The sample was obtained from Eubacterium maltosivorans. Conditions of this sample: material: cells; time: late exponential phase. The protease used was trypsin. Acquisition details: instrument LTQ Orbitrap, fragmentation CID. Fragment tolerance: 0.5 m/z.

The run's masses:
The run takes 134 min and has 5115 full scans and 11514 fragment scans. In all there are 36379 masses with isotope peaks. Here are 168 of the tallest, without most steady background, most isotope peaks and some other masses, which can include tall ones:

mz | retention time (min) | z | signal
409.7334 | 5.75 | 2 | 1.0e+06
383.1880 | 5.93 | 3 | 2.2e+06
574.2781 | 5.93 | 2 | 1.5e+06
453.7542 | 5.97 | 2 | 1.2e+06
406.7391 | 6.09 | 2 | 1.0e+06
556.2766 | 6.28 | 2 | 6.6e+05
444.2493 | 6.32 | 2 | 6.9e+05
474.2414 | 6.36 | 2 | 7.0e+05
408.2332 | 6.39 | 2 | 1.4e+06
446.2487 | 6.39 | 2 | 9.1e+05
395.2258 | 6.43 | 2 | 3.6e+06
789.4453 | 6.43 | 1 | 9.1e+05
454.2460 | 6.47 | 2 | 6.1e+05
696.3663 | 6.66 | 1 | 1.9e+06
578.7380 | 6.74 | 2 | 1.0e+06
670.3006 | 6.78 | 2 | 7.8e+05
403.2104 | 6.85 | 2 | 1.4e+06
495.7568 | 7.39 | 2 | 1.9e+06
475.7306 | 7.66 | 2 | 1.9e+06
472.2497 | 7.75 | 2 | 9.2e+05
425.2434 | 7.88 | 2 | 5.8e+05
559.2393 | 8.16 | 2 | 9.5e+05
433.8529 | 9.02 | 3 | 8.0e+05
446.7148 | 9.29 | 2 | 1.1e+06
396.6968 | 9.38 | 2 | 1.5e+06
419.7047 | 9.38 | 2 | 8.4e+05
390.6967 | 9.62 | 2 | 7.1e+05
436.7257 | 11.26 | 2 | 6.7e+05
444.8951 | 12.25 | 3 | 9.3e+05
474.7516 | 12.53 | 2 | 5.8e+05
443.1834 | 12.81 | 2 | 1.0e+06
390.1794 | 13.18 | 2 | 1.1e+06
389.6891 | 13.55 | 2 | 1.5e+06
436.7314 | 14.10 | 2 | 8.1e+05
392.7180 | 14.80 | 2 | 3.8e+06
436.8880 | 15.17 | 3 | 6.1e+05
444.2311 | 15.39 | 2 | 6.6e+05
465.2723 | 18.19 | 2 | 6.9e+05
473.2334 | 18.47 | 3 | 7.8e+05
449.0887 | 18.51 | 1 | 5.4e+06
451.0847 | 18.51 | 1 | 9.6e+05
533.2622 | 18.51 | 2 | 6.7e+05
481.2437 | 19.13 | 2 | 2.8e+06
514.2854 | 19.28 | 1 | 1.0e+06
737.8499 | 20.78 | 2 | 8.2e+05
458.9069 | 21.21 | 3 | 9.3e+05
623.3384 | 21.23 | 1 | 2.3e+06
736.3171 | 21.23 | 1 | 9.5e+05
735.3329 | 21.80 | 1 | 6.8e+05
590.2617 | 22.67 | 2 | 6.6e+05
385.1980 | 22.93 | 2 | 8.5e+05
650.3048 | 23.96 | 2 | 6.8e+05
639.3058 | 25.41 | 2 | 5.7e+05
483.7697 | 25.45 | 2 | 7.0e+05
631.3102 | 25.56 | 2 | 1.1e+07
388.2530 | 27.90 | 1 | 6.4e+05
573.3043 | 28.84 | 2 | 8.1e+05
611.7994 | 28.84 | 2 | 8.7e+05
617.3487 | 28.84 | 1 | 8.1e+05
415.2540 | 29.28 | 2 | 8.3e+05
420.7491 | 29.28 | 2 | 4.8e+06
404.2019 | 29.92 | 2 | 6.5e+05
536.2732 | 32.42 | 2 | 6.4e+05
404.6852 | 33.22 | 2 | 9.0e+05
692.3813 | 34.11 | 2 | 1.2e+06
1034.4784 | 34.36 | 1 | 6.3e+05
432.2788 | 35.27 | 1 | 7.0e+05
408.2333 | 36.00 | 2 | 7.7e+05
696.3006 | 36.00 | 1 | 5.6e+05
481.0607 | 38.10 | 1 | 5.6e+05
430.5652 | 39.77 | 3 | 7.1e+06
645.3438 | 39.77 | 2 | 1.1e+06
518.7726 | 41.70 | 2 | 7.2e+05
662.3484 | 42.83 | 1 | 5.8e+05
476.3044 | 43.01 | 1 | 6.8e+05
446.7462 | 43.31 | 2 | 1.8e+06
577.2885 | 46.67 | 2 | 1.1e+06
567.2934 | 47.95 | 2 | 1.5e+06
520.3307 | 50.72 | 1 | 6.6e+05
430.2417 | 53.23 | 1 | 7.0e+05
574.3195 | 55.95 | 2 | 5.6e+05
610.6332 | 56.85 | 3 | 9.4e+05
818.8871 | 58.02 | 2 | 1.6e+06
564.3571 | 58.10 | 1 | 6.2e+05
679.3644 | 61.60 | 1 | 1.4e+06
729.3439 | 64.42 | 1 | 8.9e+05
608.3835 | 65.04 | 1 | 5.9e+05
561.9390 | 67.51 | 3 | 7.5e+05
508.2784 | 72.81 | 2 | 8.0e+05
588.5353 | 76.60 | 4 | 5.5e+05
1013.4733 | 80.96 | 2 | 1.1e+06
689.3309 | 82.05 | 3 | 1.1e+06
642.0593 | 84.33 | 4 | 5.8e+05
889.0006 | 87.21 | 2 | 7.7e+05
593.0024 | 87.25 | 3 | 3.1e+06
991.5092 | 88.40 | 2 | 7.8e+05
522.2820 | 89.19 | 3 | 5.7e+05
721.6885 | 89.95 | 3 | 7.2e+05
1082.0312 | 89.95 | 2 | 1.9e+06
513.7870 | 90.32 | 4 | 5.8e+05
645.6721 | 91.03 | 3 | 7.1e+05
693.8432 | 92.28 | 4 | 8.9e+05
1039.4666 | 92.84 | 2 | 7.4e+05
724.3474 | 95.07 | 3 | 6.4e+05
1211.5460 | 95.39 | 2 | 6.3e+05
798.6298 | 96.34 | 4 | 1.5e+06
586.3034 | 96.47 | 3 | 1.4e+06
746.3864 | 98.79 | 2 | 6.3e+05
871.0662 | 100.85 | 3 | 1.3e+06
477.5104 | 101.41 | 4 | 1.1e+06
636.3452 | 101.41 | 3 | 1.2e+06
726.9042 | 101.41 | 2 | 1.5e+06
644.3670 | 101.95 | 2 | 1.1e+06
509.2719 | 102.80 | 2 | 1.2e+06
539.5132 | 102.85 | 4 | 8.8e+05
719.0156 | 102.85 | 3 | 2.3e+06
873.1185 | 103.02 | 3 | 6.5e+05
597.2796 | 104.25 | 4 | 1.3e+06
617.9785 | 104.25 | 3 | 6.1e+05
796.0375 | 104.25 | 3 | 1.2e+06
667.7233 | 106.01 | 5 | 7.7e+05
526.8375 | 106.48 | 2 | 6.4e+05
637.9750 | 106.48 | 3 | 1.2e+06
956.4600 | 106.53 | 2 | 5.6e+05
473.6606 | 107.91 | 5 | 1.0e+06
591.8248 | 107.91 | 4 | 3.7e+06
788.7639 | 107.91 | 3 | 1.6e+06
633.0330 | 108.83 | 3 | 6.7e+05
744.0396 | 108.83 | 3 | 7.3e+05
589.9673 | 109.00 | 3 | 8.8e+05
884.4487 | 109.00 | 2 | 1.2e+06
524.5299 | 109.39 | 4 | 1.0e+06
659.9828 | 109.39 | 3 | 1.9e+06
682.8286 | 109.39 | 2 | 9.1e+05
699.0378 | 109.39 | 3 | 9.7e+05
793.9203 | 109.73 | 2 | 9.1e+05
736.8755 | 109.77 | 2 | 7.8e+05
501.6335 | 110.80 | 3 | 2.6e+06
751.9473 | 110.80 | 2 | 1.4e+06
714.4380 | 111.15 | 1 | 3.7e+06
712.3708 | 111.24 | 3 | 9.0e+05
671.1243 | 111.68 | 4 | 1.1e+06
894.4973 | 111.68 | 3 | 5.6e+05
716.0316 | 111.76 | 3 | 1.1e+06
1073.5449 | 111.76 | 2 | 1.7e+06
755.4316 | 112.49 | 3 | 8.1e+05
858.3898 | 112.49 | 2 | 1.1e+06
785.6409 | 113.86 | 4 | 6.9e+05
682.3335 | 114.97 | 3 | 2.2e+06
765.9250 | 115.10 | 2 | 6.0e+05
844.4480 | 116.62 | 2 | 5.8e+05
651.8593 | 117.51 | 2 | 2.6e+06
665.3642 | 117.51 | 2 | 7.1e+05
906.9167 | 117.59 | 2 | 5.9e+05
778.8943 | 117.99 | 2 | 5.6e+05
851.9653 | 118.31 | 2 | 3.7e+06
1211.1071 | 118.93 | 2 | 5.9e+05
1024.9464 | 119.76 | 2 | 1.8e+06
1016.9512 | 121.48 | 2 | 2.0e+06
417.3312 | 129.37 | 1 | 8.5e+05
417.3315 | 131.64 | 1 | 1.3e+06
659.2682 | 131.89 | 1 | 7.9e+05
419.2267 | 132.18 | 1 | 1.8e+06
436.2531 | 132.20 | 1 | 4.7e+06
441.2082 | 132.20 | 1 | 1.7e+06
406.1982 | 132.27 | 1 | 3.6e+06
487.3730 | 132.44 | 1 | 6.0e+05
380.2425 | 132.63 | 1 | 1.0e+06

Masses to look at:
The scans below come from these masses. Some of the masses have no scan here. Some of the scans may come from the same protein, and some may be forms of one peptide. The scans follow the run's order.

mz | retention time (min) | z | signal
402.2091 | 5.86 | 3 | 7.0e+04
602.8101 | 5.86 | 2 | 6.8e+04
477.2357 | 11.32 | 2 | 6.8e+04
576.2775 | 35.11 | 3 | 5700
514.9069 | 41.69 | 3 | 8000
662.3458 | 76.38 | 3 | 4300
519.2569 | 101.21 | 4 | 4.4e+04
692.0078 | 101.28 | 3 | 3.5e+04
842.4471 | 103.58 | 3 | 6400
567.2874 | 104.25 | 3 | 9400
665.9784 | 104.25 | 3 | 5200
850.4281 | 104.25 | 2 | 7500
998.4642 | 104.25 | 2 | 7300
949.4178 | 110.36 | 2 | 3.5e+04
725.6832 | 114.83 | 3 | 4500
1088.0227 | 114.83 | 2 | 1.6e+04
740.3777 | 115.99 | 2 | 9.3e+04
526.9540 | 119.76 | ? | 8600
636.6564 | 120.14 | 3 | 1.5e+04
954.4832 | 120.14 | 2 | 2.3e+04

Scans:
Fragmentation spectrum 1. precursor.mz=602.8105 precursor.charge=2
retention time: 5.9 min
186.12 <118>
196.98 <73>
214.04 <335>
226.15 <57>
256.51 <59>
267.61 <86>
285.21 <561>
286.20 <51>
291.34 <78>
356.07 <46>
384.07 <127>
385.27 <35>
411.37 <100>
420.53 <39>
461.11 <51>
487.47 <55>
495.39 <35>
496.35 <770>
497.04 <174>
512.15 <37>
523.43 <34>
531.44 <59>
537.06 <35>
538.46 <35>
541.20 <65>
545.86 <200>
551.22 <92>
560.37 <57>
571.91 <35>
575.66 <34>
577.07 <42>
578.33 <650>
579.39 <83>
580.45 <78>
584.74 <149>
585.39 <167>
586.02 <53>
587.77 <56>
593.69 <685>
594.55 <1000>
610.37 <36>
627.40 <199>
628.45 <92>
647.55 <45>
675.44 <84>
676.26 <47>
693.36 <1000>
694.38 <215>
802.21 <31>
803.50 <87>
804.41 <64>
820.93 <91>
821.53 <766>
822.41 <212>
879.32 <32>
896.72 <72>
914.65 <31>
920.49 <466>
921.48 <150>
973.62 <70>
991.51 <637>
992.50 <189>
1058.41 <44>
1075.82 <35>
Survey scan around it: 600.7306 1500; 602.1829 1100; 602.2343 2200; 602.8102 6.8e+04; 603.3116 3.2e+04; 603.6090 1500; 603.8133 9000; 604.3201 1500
Hits:
1. NVAVKN(+0.98)GTEGSK (confidence 0.99)
From: Glutamine ABC transporter substrate-binding protein (CPZ25_009665, A0A2A5TCN8)
Explained peaks: 186.12 [a2], 214.04 [b2], 285.21 [b3], 291.34 [y3], 411.37 [y8^2+], 495.39 [b5-17], 496.35 [y10^2+], 545.86 [y11^2+], 560.37 [y6-18], 578.33 [y6], 579.39 [y6 M+1], 593.69 [precursor-18^2+], 610.37 [b6-17], 627.40 [b6], 628.45 [b6 M+1], 693.36 [y7], 694.38 [y7 M+1], 803.50 [y8-18], 821.53 [y8], 822.41 [y8 M+1], 920.49 [y9], 921.48 [y9 M+1], 973.62 [y10-18], 991.51 [y10], 992.50 [y10 M+1], 1058.41 [b11]

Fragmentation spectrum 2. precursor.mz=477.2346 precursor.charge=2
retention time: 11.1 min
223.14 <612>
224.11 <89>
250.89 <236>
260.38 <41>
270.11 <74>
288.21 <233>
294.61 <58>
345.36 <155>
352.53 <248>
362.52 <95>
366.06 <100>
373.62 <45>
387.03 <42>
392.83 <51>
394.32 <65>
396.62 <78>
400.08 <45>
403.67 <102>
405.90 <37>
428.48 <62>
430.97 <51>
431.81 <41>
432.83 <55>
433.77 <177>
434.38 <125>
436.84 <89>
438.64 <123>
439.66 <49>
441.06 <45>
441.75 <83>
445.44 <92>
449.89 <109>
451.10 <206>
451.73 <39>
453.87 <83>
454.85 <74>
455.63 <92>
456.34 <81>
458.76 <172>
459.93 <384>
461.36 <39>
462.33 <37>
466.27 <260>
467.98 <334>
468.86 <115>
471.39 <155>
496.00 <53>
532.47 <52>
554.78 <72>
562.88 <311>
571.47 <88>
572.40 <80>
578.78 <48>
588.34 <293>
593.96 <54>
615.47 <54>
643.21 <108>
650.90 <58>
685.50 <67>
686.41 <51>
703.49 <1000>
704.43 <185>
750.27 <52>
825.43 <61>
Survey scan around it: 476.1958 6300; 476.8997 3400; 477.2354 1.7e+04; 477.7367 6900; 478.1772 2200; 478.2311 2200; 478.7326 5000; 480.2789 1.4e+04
Hits:
1. SYDDLRGK (confidence 0.95)
From: Glutamine ABC transporter substrate-binding protein (CPZ25_009665, A0A2A5TCN8)
Explained peaks: 223.14 [a2], 250.89 [b2], 366.06 [b3], 433.77 [y7^2+], 456.34 [y4-17], 467.98 [precursor-18^2+], 588.34 [y5], 703.49 [y6], 704.43 [y6 M+1], 750.27 [b6]

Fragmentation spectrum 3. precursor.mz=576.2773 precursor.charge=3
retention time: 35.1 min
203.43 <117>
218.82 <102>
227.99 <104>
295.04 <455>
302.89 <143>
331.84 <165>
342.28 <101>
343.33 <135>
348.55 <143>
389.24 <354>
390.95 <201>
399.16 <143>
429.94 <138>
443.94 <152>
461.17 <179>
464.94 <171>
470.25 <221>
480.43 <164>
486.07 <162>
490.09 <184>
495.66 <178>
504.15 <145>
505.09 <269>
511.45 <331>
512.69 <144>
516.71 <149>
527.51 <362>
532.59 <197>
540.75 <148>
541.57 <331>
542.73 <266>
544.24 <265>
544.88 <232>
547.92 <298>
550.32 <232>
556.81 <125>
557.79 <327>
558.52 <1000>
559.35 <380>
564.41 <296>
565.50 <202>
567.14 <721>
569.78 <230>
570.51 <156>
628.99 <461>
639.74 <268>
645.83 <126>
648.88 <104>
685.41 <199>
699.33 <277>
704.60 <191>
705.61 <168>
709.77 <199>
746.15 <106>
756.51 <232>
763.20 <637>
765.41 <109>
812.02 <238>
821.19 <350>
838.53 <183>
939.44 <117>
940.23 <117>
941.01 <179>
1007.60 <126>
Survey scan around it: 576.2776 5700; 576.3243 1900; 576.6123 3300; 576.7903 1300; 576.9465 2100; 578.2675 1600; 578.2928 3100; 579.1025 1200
Hits: unknown

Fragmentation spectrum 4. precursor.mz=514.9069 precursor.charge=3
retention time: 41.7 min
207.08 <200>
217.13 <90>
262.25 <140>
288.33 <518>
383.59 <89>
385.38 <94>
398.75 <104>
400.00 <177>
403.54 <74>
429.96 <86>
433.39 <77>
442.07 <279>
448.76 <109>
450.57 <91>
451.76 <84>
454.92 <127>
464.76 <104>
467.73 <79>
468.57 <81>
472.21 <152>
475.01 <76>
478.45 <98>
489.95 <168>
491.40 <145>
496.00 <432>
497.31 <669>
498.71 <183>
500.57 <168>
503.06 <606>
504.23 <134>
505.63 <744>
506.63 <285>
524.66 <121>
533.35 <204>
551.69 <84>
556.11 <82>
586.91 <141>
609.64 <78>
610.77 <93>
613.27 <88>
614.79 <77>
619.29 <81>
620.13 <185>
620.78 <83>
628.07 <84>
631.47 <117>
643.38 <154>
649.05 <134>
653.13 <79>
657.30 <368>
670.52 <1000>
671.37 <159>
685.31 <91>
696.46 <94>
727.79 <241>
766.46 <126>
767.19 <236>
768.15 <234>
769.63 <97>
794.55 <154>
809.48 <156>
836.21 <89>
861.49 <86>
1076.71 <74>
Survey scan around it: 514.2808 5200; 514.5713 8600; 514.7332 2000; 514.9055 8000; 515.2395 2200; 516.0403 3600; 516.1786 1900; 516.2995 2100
Hits:
1. SDNDTIKSYDDLR isolated at M+1 (confidence 0.99)
From: Glutamine ABC transporter substrate-binding protein (CPZ25_009665, A0A2A5TCN8)
Explained peaks: 288.33 [y2], 448.76 [y7^2+], 505.63 [y8^2+], 533.35 [b5], 556.11 [y9^2+], 613.27 [y10^2+], 628.07 [b11^2+], 670.52 [y11^2+], 861.49 [b8]

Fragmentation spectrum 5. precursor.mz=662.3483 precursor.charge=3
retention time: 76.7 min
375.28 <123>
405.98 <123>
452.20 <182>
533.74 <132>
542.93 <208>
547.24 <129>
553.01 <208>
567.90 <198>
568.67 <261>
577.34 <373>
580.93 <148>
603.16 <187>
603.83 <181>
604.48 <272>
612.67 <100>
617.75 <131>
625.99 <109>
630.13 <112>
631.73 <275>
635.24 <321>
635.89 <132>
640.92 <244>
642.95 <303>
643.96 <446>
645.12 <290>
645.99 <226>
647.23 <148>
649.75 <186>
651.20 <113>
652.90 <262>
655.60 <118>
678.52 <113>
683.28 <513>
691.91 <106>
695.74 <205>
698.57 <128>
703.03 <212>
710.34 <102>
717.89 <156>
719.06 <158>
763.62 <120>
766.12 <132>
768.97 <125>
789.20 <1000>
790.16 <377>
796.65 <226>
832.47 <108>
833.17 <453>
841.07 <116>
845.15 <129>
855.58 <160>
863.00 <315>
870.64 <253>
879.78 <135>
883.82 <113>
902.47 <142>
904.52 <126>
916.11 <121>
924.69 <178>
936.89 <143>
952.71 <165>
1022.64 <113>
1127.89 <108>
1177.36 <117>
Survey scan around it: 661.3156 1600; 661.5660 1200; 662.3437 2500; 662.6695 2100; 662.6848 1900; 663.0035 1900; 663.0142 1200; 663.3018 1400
Hits:
1. AGDKLVVIGDNADINDVTR (confidence 0.60)
From: TrkA family potassium uptake protein (CPZ25_003500, A0A4P9C6V2), if the peptide is right
Explained peaks: 375.28 [y3], 577.34 [b12^2+], 604.48 [y5], 635.24 [b13^2+], 642.95 [y12-18^2+], 796.65 [b8], 832.47 [y7], 855.58 [b17^2+]

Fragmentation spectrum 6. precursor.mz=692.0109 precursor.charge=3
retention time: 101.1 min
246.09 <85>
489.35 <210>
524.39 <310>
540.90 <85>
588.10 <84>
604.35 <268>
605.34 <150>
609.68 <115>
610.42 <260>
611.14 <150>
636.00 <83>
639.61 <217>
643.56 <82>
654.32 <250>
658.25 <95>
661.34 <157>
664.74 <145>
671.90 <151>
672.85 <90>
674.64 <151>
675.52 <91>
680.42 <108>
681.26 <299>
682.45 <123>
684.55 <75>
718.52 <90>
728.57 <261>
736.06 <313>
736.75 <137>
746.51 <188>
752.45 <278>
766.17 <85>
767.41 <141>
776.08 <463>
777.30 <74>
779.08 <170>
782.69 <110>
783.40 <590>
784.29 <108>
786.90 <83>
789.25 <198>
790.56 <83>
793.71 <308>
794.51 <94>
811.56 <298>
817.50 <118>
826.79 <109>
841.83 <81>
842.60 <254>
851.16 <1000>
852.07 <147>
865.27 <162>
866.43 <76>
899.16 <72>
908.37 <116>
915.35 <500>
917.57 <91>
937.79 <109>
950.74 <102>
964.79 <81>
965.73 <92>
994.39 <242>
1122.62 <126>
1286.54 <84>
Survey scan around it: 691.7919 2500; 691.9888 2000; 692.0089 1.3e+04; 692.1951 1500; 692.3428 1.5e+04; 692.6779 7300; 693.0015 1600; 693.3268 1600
Hits:
1. NMKDN(+0.98)GKYQEILDTYIK (confidence 0.98)
From: Glutamine ABC transporter substrate-binding protein (CPZ25_009665, A0A2A5TCN8)
Explained peaks: 246.09 [b2], 489.35 [b4], 524.39 [y4], 540.90 [b9^2+], 604.35 [b5], 643.56 [y10^2+ or b16^3+], 654.32 [y16^3+], 661.34 [b6], 718.52 [b12^2+], 736.06 [y12^2+], 752.45 [y6], 776.08 [b13^2+], 789.25 [b7], 793.71 [y13^2+], 817.50 [b14-18^2+], 826.79 [b14^2+], 851.16 [y14^2+], 899.16 [b15-18^2+], 908.37 [b15^2+], 915.35 [y15^2+], 964.79 [b16^2+], 1122.62 [y9]

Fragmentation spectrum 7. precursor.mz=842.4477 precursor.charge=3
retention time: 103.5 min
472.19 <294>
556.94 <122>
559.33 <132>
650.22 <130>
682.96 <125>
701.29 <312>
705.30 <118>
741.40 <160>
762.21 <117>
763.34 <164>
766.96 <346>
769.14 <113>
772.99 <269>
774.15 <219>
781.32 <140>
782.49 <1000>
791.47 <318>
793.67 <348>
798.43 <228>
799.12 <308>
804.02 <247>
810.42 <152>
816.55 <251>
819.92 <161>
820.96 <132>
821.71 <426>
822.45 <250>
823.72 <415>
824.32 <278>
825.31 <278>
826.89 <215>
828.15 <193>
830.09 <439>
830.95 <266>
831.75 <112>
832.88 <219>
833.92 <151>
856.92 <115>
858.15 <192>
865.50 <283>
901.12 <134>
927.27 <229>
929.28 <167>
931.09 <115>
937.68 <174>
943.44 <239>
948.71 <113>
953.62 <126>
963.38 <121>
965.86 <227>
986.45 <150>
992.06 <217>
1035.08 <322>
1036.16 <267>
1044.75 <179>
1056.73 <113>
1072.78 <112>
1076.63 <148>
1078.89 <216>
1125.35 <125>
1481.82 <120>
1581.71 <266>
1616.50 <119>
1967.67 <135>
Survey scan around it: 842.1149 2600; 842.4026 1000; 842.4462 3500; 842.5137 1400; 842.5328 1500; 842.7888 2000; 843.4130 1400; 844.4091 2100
Hits:
1. VGAENIIISNTPIGTTPPVPENYK isolated at M+1 (confidence 0.60)
From: inorganic diphosphatase (CPZ25_018565, A0A4P9CE84), if the peptide is right
Explained peaks: 472.19 [y8^2+], 650.22 [y5], 741.40 [b15^2+], 782.49 [b16-18^2+ or a8], 791.47 [b16^2+], 810.42 [b8], 858.15 [y16^2+], 929.28 [b19-18^2+], 943.44 [y8], 986.45 [b20^2+], 1044.75 [y9], 1581.71 [b16]

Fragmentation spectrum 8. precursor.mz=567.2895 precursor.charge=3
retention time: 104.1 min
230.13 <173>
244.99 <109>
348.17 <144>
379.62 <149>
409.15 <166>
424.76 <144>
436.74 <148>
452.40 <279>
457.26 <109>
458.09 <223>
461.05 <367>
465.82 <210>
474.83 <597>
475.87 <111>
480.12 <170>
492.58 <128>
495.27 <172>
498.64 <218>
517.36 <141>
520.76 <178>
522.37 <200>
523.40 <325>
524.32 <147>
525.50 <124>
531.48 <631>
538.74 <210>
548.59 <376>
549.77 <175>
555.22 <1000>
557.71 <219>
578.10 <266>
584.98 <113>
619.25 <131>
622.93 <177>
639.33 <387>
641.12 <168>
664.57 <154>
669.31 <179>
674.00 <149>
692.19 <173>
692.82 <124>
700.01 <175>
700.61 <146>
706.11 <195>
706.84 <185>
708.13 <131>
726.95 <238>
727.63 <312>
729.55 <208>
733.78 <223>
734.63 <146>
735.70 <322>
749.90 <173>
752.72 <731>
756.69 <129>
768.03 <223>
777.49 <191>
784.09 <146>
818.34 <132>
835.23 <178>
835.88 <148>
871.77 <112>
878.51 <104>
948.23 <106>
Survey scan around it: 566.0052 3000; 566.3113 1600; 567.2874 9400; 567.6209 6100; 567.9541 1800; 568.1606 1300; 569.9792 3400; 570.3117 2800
Against scan 6, the neutral mass is about 374.16 Da lighter. Recurring here: that scan's y12^2+. Moved by the same mass, divided by the ion's charge: that scan's b5 to 230.13 (b2 here), b12^2+ to 531.48 (b9^2+ here), b16^2+ to 777.49 (b13^2+ here).
Hits:
1. DNGKYQEILDTYIK (confidence 0.99)
From: Glutamine ABC transporter substrate-binding protein (CPZ25_009665, A0A2A5TCN8)
Explained peaks: 230.13 [b2], 474.83 [b8^2+], 531.48 [b9^2+], 578.10 [b5], 639.33 [y5 or b11^2+], 706.11 [b6], 735.70 [y12^2+], 777.49 [b13^2+], 835.23 [b7], 948.23 [b8]

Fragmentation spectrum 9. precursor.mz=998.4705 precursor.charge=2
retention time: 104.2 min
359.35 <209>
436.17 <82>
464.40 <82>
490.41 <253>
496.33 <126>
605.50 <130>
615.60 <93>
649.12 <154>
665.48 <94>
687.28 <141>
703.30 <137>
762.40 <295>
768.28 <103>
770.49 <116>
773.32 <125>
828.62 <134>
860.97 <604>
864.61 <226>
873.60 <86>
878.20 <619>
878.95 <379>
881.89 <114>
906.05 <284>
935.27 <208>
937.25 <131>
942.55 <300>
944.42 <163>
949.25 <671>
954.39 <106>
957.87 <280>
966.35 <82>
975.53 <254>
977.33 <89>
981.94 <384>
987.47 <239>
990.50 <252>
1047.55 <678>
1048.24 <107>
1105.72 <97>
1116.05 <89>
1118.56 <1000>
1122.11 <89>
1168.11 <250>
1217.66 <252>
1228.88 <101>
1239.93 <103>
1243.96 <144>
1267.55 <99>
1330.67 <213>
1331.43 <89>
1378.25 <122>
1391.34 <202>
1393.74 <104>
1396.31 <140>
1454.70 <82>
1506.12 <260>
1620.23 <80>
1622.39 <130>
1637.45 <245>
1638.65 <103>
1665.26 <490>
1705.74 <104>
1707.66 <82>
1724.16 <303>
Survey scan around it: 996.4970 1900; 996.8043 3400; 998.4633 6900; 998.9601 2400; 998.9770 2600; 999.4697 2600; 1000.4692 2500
Hits:
1. AYGENMLVAGSNLADMSPR (confidence 0.99)
From: inorganic diphosphatase (CPZ25_018565, A0A4P9CE84)
Explained peaks: 359.35 [y3], 490.41 [y4], 605.50 [y5], 649.12 [b6-17], 762.40 [b7-17], 878.20 [b8], 949.25 [b9], 990.50 [y9], 1047.55 [y10], 1118.56 [y11], 1217.66 [y12], 1330.67 [y13], 1707.66 [b17-17]

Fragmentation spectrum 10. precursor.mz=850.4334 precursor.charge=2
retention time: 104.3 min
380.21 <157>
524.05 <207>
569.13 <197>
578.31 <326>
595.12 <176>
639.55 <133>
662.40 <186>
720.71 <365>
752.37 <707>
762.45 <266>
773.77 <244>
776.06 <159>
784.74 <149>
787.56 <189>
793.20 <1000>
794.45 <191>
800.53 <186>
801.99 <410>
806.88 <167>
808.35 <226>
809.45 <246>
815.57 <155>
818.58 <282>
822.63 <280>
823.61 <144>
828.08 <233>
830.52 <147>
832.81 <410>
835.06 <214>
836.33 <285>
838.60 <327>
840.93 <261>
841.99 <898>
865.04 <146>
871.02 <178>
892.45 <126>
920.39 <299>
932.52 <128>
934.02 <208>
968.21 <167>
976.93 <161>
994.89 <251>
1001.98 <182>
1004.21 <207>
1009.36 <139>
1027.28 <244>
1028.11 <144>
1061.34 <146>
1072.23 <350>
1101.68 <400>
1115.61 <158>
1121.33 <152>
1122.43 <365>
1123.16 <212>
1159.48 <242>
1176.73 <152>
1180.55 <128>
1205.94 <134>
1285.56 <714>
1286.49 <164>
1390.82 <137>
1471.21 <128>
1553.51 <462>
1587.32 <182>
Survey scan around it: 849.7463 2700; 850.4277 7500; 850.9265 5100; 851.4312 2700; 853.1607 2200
Relative to scan 6, the neutral mass is about 374.16 Da lighter. Recurring here: that scan's y4, y6 and y9.
Hits:
1. DNGKYQEILDTYIK (confidence 0.99)
From: Glutamine ABC transporter substrate-binding protein (CPZ25_009665, A0A2A5TCN8)
Explained peaks: 524.05 [y4], 578.31 [b5], 720.71 [b12^2+], 752.37 [y6], 793.20 [y13^2+], 1061.34 [b9], 1122.43 [y9], 1159.48 [b10-17], 1285.56 [y10], 1286.49 [y10 M+1], 1553.51 [b13]

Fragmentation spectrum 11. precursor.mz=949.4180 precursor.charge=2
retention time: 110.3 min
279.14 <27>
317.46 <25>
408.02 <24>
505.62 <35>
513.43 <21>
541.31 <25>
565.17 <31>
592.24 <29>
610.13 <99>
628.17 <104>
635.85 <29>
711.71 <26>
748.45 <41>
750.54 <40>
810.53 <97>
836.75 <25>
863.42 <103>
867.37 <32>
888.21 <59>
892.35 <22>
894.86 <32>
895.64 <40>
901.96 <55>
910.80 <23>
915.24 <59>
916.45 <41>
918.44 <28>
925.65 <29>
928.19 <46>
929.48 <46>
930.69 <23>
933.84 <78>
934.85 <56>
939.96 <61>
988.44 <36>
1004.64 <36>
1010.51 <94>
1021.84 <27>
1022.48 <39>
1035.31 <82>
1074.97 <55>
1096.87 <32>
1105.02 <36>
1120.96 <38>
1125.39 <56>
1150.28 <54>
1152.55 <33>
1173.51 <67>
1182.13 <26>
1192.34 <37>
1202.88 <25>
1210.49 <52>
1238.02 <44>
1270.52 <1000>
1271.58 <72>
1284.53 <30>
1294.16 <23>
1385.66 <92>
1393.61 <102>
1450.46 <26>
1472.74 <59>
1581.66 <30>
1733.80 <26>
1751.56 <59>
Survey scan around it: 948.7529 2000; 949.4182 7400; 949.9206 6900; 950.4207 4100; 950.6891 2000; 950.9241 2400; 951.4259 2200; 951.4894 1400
Hits:
1. YDFSDPYFDSGVGMAVK (confidence 0.99)
From: Glutamine ABC transporter substrate-binding protein (CPZ25_009665, A0A2A5TCN8)
Explained peaks: 279.14 [b2], 408.02 [b3-18], 610.13 [b5-18], 628.17 [b5], 635.85 [y12^2+], 748.45 [y8], 810.53 [y15^2+], 863.42 [y9], 888.21 [b7], 1010.51 [y10], 1035.31 [b8], 1150.28 [b9], 1173.51 [y11], 1270.52 [y12], 1271.58 [y12 M+1], 1385.66 [y13], 1393.61 [b12], 1450.46 [b13], 1472.74 [y14], 1581.66 [b14], 1733.80 [b16-18], 1751.56 [b16]

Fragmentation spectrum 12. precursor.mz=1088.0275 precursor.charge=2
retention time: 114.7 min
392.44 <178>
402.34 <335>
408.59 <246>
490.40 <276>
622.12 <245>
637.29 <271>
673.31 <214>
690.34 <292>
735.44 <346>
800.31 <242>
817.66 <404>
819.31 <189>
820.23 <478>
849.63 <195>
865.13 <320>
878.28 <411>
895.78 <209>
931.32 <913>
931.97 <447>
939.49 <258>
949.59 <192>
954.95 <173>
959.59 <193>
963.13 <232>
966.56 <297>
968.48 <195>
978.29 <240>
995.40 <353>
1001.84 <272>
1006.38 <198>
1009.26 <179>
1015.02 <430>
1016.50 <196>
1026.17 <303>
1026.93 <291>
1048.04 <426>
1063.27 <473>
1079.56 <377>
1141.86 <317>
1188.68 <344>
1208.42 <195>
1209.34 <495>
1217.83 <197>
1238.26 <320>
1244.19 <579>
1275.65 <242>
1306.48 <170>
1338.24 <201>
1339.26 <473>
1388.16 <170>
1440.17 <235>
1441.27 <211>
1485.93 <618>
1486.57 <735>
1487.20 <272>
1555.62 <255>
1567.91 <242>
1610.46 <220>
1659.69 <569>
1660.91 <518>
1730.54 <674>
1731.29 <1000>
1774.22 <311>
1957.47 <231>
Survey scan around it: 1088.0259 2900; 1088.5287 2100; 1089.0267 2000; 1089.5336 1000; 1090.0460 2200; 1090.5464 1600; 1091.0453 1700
Hits:
1. SGNSVAC(+71.04)FEDYPVLGYAIAK (confidence 0.99)
From: Glutamine ABC transporter substrate-binding protein (CPZ25_009665, A0A2A5TCN8)
Explained peaks: 402.34 [y4], 622.12 [y6], 673.31 [b7-17], 690.34 [b7], 735.44 [y7], 819.31 [b8-18], 820.23 [b8-17], 931.32 [y9], 966.56 [b9], 1063.27 [b10-18], 1209.34 [y11], 1244.19 [b11], 1485.93 [y13], 1610.46 [b15], 1659.69 [y14], 1730.54 [y15]

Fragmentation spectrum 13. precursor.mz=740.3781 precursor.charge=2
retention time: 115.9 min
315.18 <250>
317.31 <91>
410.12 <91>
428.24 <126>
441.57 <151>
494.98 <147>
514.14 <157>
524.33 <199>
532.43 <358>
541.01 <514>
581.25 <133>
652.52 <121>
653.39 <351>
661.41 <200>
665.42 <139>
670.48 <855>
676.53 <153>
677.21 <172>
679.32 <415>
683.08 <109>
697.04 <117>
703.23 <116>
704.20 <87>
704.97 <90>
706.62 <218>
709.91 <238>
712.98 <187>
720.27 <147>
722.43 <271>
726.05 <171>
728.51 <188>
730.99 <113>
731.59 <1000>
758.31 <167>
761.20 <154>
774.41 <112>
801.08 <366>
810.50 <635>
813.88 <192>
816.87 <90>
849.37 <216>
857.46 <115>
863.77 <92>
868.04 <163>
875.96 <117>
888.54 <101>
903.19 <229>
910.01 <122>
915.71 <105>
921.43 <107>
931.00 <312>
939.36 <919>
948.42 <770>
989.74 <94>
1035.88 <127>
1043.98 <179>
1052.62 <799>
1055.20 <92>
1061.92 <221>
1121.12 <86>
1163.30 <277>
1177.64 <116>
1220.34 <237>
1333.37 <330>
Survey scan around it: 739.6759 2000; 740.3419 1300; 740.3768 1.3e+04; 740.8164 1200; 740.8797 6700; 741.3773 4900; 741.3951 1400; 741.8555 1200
Hits:
1. NAELLEMFNTGLK (confidence 0.99)
From: Glutamine ABC transporter substrate-binding protein (CPZ25_009665, A0A2A5TCN8)
Explained peaks: 315.18 [b3], 317.31 [y3], 410.12 [b4-18], 428.24 [b4], 524.33 [b5-17], 532.43 [y5], 541.01 [b5], 670.48 [b6], 679.32 [y6], 731.59 [precursor-18^2+], 810.50 [y7], 921.43 [y8-18], 939.36 [y8], 948.42 [b8], 1052.62 [y9], 1163.30 [b10], 1220.34 [b11], 1333.37 [b12]

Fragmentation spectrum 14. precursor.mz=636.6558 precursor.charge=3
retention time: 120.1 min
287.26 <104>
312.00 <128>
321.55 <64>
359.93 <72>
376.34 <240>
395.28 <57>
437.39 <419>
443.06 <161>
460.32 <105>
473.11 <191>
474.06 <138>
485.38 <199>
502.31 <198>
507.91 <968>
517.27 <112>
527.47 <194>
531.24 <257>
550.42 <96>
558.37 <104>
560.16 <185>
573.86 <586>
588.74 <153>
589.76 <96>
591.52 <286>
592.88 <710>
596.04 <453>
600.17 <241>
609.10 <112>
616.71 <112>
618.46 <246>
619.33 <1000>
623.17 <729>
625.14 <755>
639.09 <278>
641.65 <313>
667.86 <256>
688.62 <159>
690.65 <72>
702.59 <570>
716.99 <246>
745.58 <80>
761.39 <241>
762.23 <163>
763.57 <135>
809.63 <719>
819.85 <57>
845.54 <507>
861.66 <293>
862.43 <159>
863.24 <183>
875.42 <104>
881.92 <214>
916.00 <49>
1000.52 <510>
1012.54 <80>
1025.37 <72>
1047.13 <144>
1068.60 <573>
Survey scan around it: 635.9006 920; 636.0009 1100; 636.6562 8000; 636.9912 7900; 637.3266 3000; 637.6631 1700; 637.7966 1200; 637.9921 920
Hits:
1. LSAEDFVVTALNDGSLEK (confidence 0.90)
From: inorganic diphosphatase (CPZ25_018565, A0A4P9CE84)
Explained peaks: 517.27 [b10^2+], 573.86 [y11^2+ or b11^2+], 623.17 [y12^2+], 716.99 [b14^2+], 875.42 [y8], 881.92 [b17^2+]

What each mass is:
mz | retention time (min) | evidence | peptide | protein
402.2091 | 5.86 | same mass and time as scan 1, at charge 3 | NVAVKN(+0.98)GTEGSK | Glutamine ABC transporter substrate-binding protein (A0A2A5TCN8)
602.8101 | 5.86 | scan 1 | NVAVKN(+0.98)GTEGSK | Glutamine ABC transporter substrate-binding protein (A0A2A5TCN8)
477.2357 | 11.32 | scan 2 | SYDDLRGK | Glutamine ABC transporter substrate-binding protein (A0A2A5TCN8)
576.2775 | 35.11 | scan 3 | unassigned | -
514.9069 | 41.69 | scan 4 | SDNDTIKSYDDLR isolated at M+1 | Glutamine ABC transporter substrate-binding protein (A0A2A5TCN8)
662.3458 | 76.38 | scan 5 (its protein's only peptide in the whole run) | AGDKLVVIGDNADINDVTR (uncertain) | TrkA family potassium uptake protein (A0A4P9C6V2), if the peptide is right (rests on one peptide)
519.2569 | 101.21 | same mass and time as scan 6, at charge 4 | NMKDN(+0.98)GKYQEILDTYIK | Glutamine ABC transporter substrate-binding protein (A0A2A5TCN8)
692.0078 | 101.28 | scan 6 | NMKDN(+0.98)GKYQEILDTYIK | Glutamine ABC transporter substrate-binding protein (A0A2A5TCN8)
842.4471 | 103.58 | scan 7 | VGAENIIISNTPIGTTPPVPENYK isolated at M+1 (uncertain) | inorganic diphosphatase (A0A4P9CE84), if the peptide is right
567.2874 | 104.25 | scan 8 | DNGKYQEILDTYIK | Glutamine ABC transporter substrate-binding protein (A0A2A5TCN8)
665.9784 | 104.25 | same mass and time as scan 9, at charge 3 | AYGENMLVAGSNLADMSPR | inorganic diphosphatase (A0A4P9CE84)
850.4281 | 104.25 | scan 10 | DNGKYQEILDTYIK | Glutamine ABC transporter substrate-binding protein (A0A2A5TCN8)
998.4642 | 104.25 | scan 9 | AYGENMLVAGSNLADMSPR | inorganic diphosphatase (A0A4P9CE84)
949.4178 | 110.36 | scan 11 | YDFSDPYFDSGVGMAVK | Glutamine ABC transporter substrate-binding protein (A0A2A5TCN8)
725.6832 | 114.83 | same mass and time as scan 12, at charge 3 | SGNSVAC(+71.04)FEDYPVLGYAIAK | Glutamine ABC transporter substrate-binding protein (A0A2A5TCN8)
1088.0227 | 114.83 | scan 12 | SGNSVAC(+71.04)FEDYPVLGYAIAK | Glutamine ABC transporter substrate-binding protein (A0A2A5TCN8)
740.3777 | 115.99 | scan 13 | NAELLEMFNTGLK | Glutamine ABC transporter substrate-binding protein (A0A2A5TCN8)
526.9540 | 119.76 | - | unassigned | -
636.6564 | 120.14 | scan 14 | LSAEDFVVTALNDGSLEK | inorganic diphosphatase (A0A4P9CE84)
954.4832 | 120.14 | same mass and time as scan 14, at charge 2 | LSAEDFVVTALNDGSLEK | inorganic diphosphatase (A0A4P9CE84)

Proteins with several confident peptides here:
- Scans 1, 2, 4, 6, 8, 10, 11, 12 and 13: 8 peptides of Glutamine ABC transporter substrate-binding protein (CPZ25_009665, A0A2A5TCN8). These scans cover residues 113-156, 184-203 and 228-257 of its 259 residues.
- Scans 9 and 14: 2 peptides of inorganic diphosphatase (CPZ25_018565, A0A4P9CE84). These scans cover residues 176-193 and 410-428 of its 540 residues. Scan 7 may belong here too.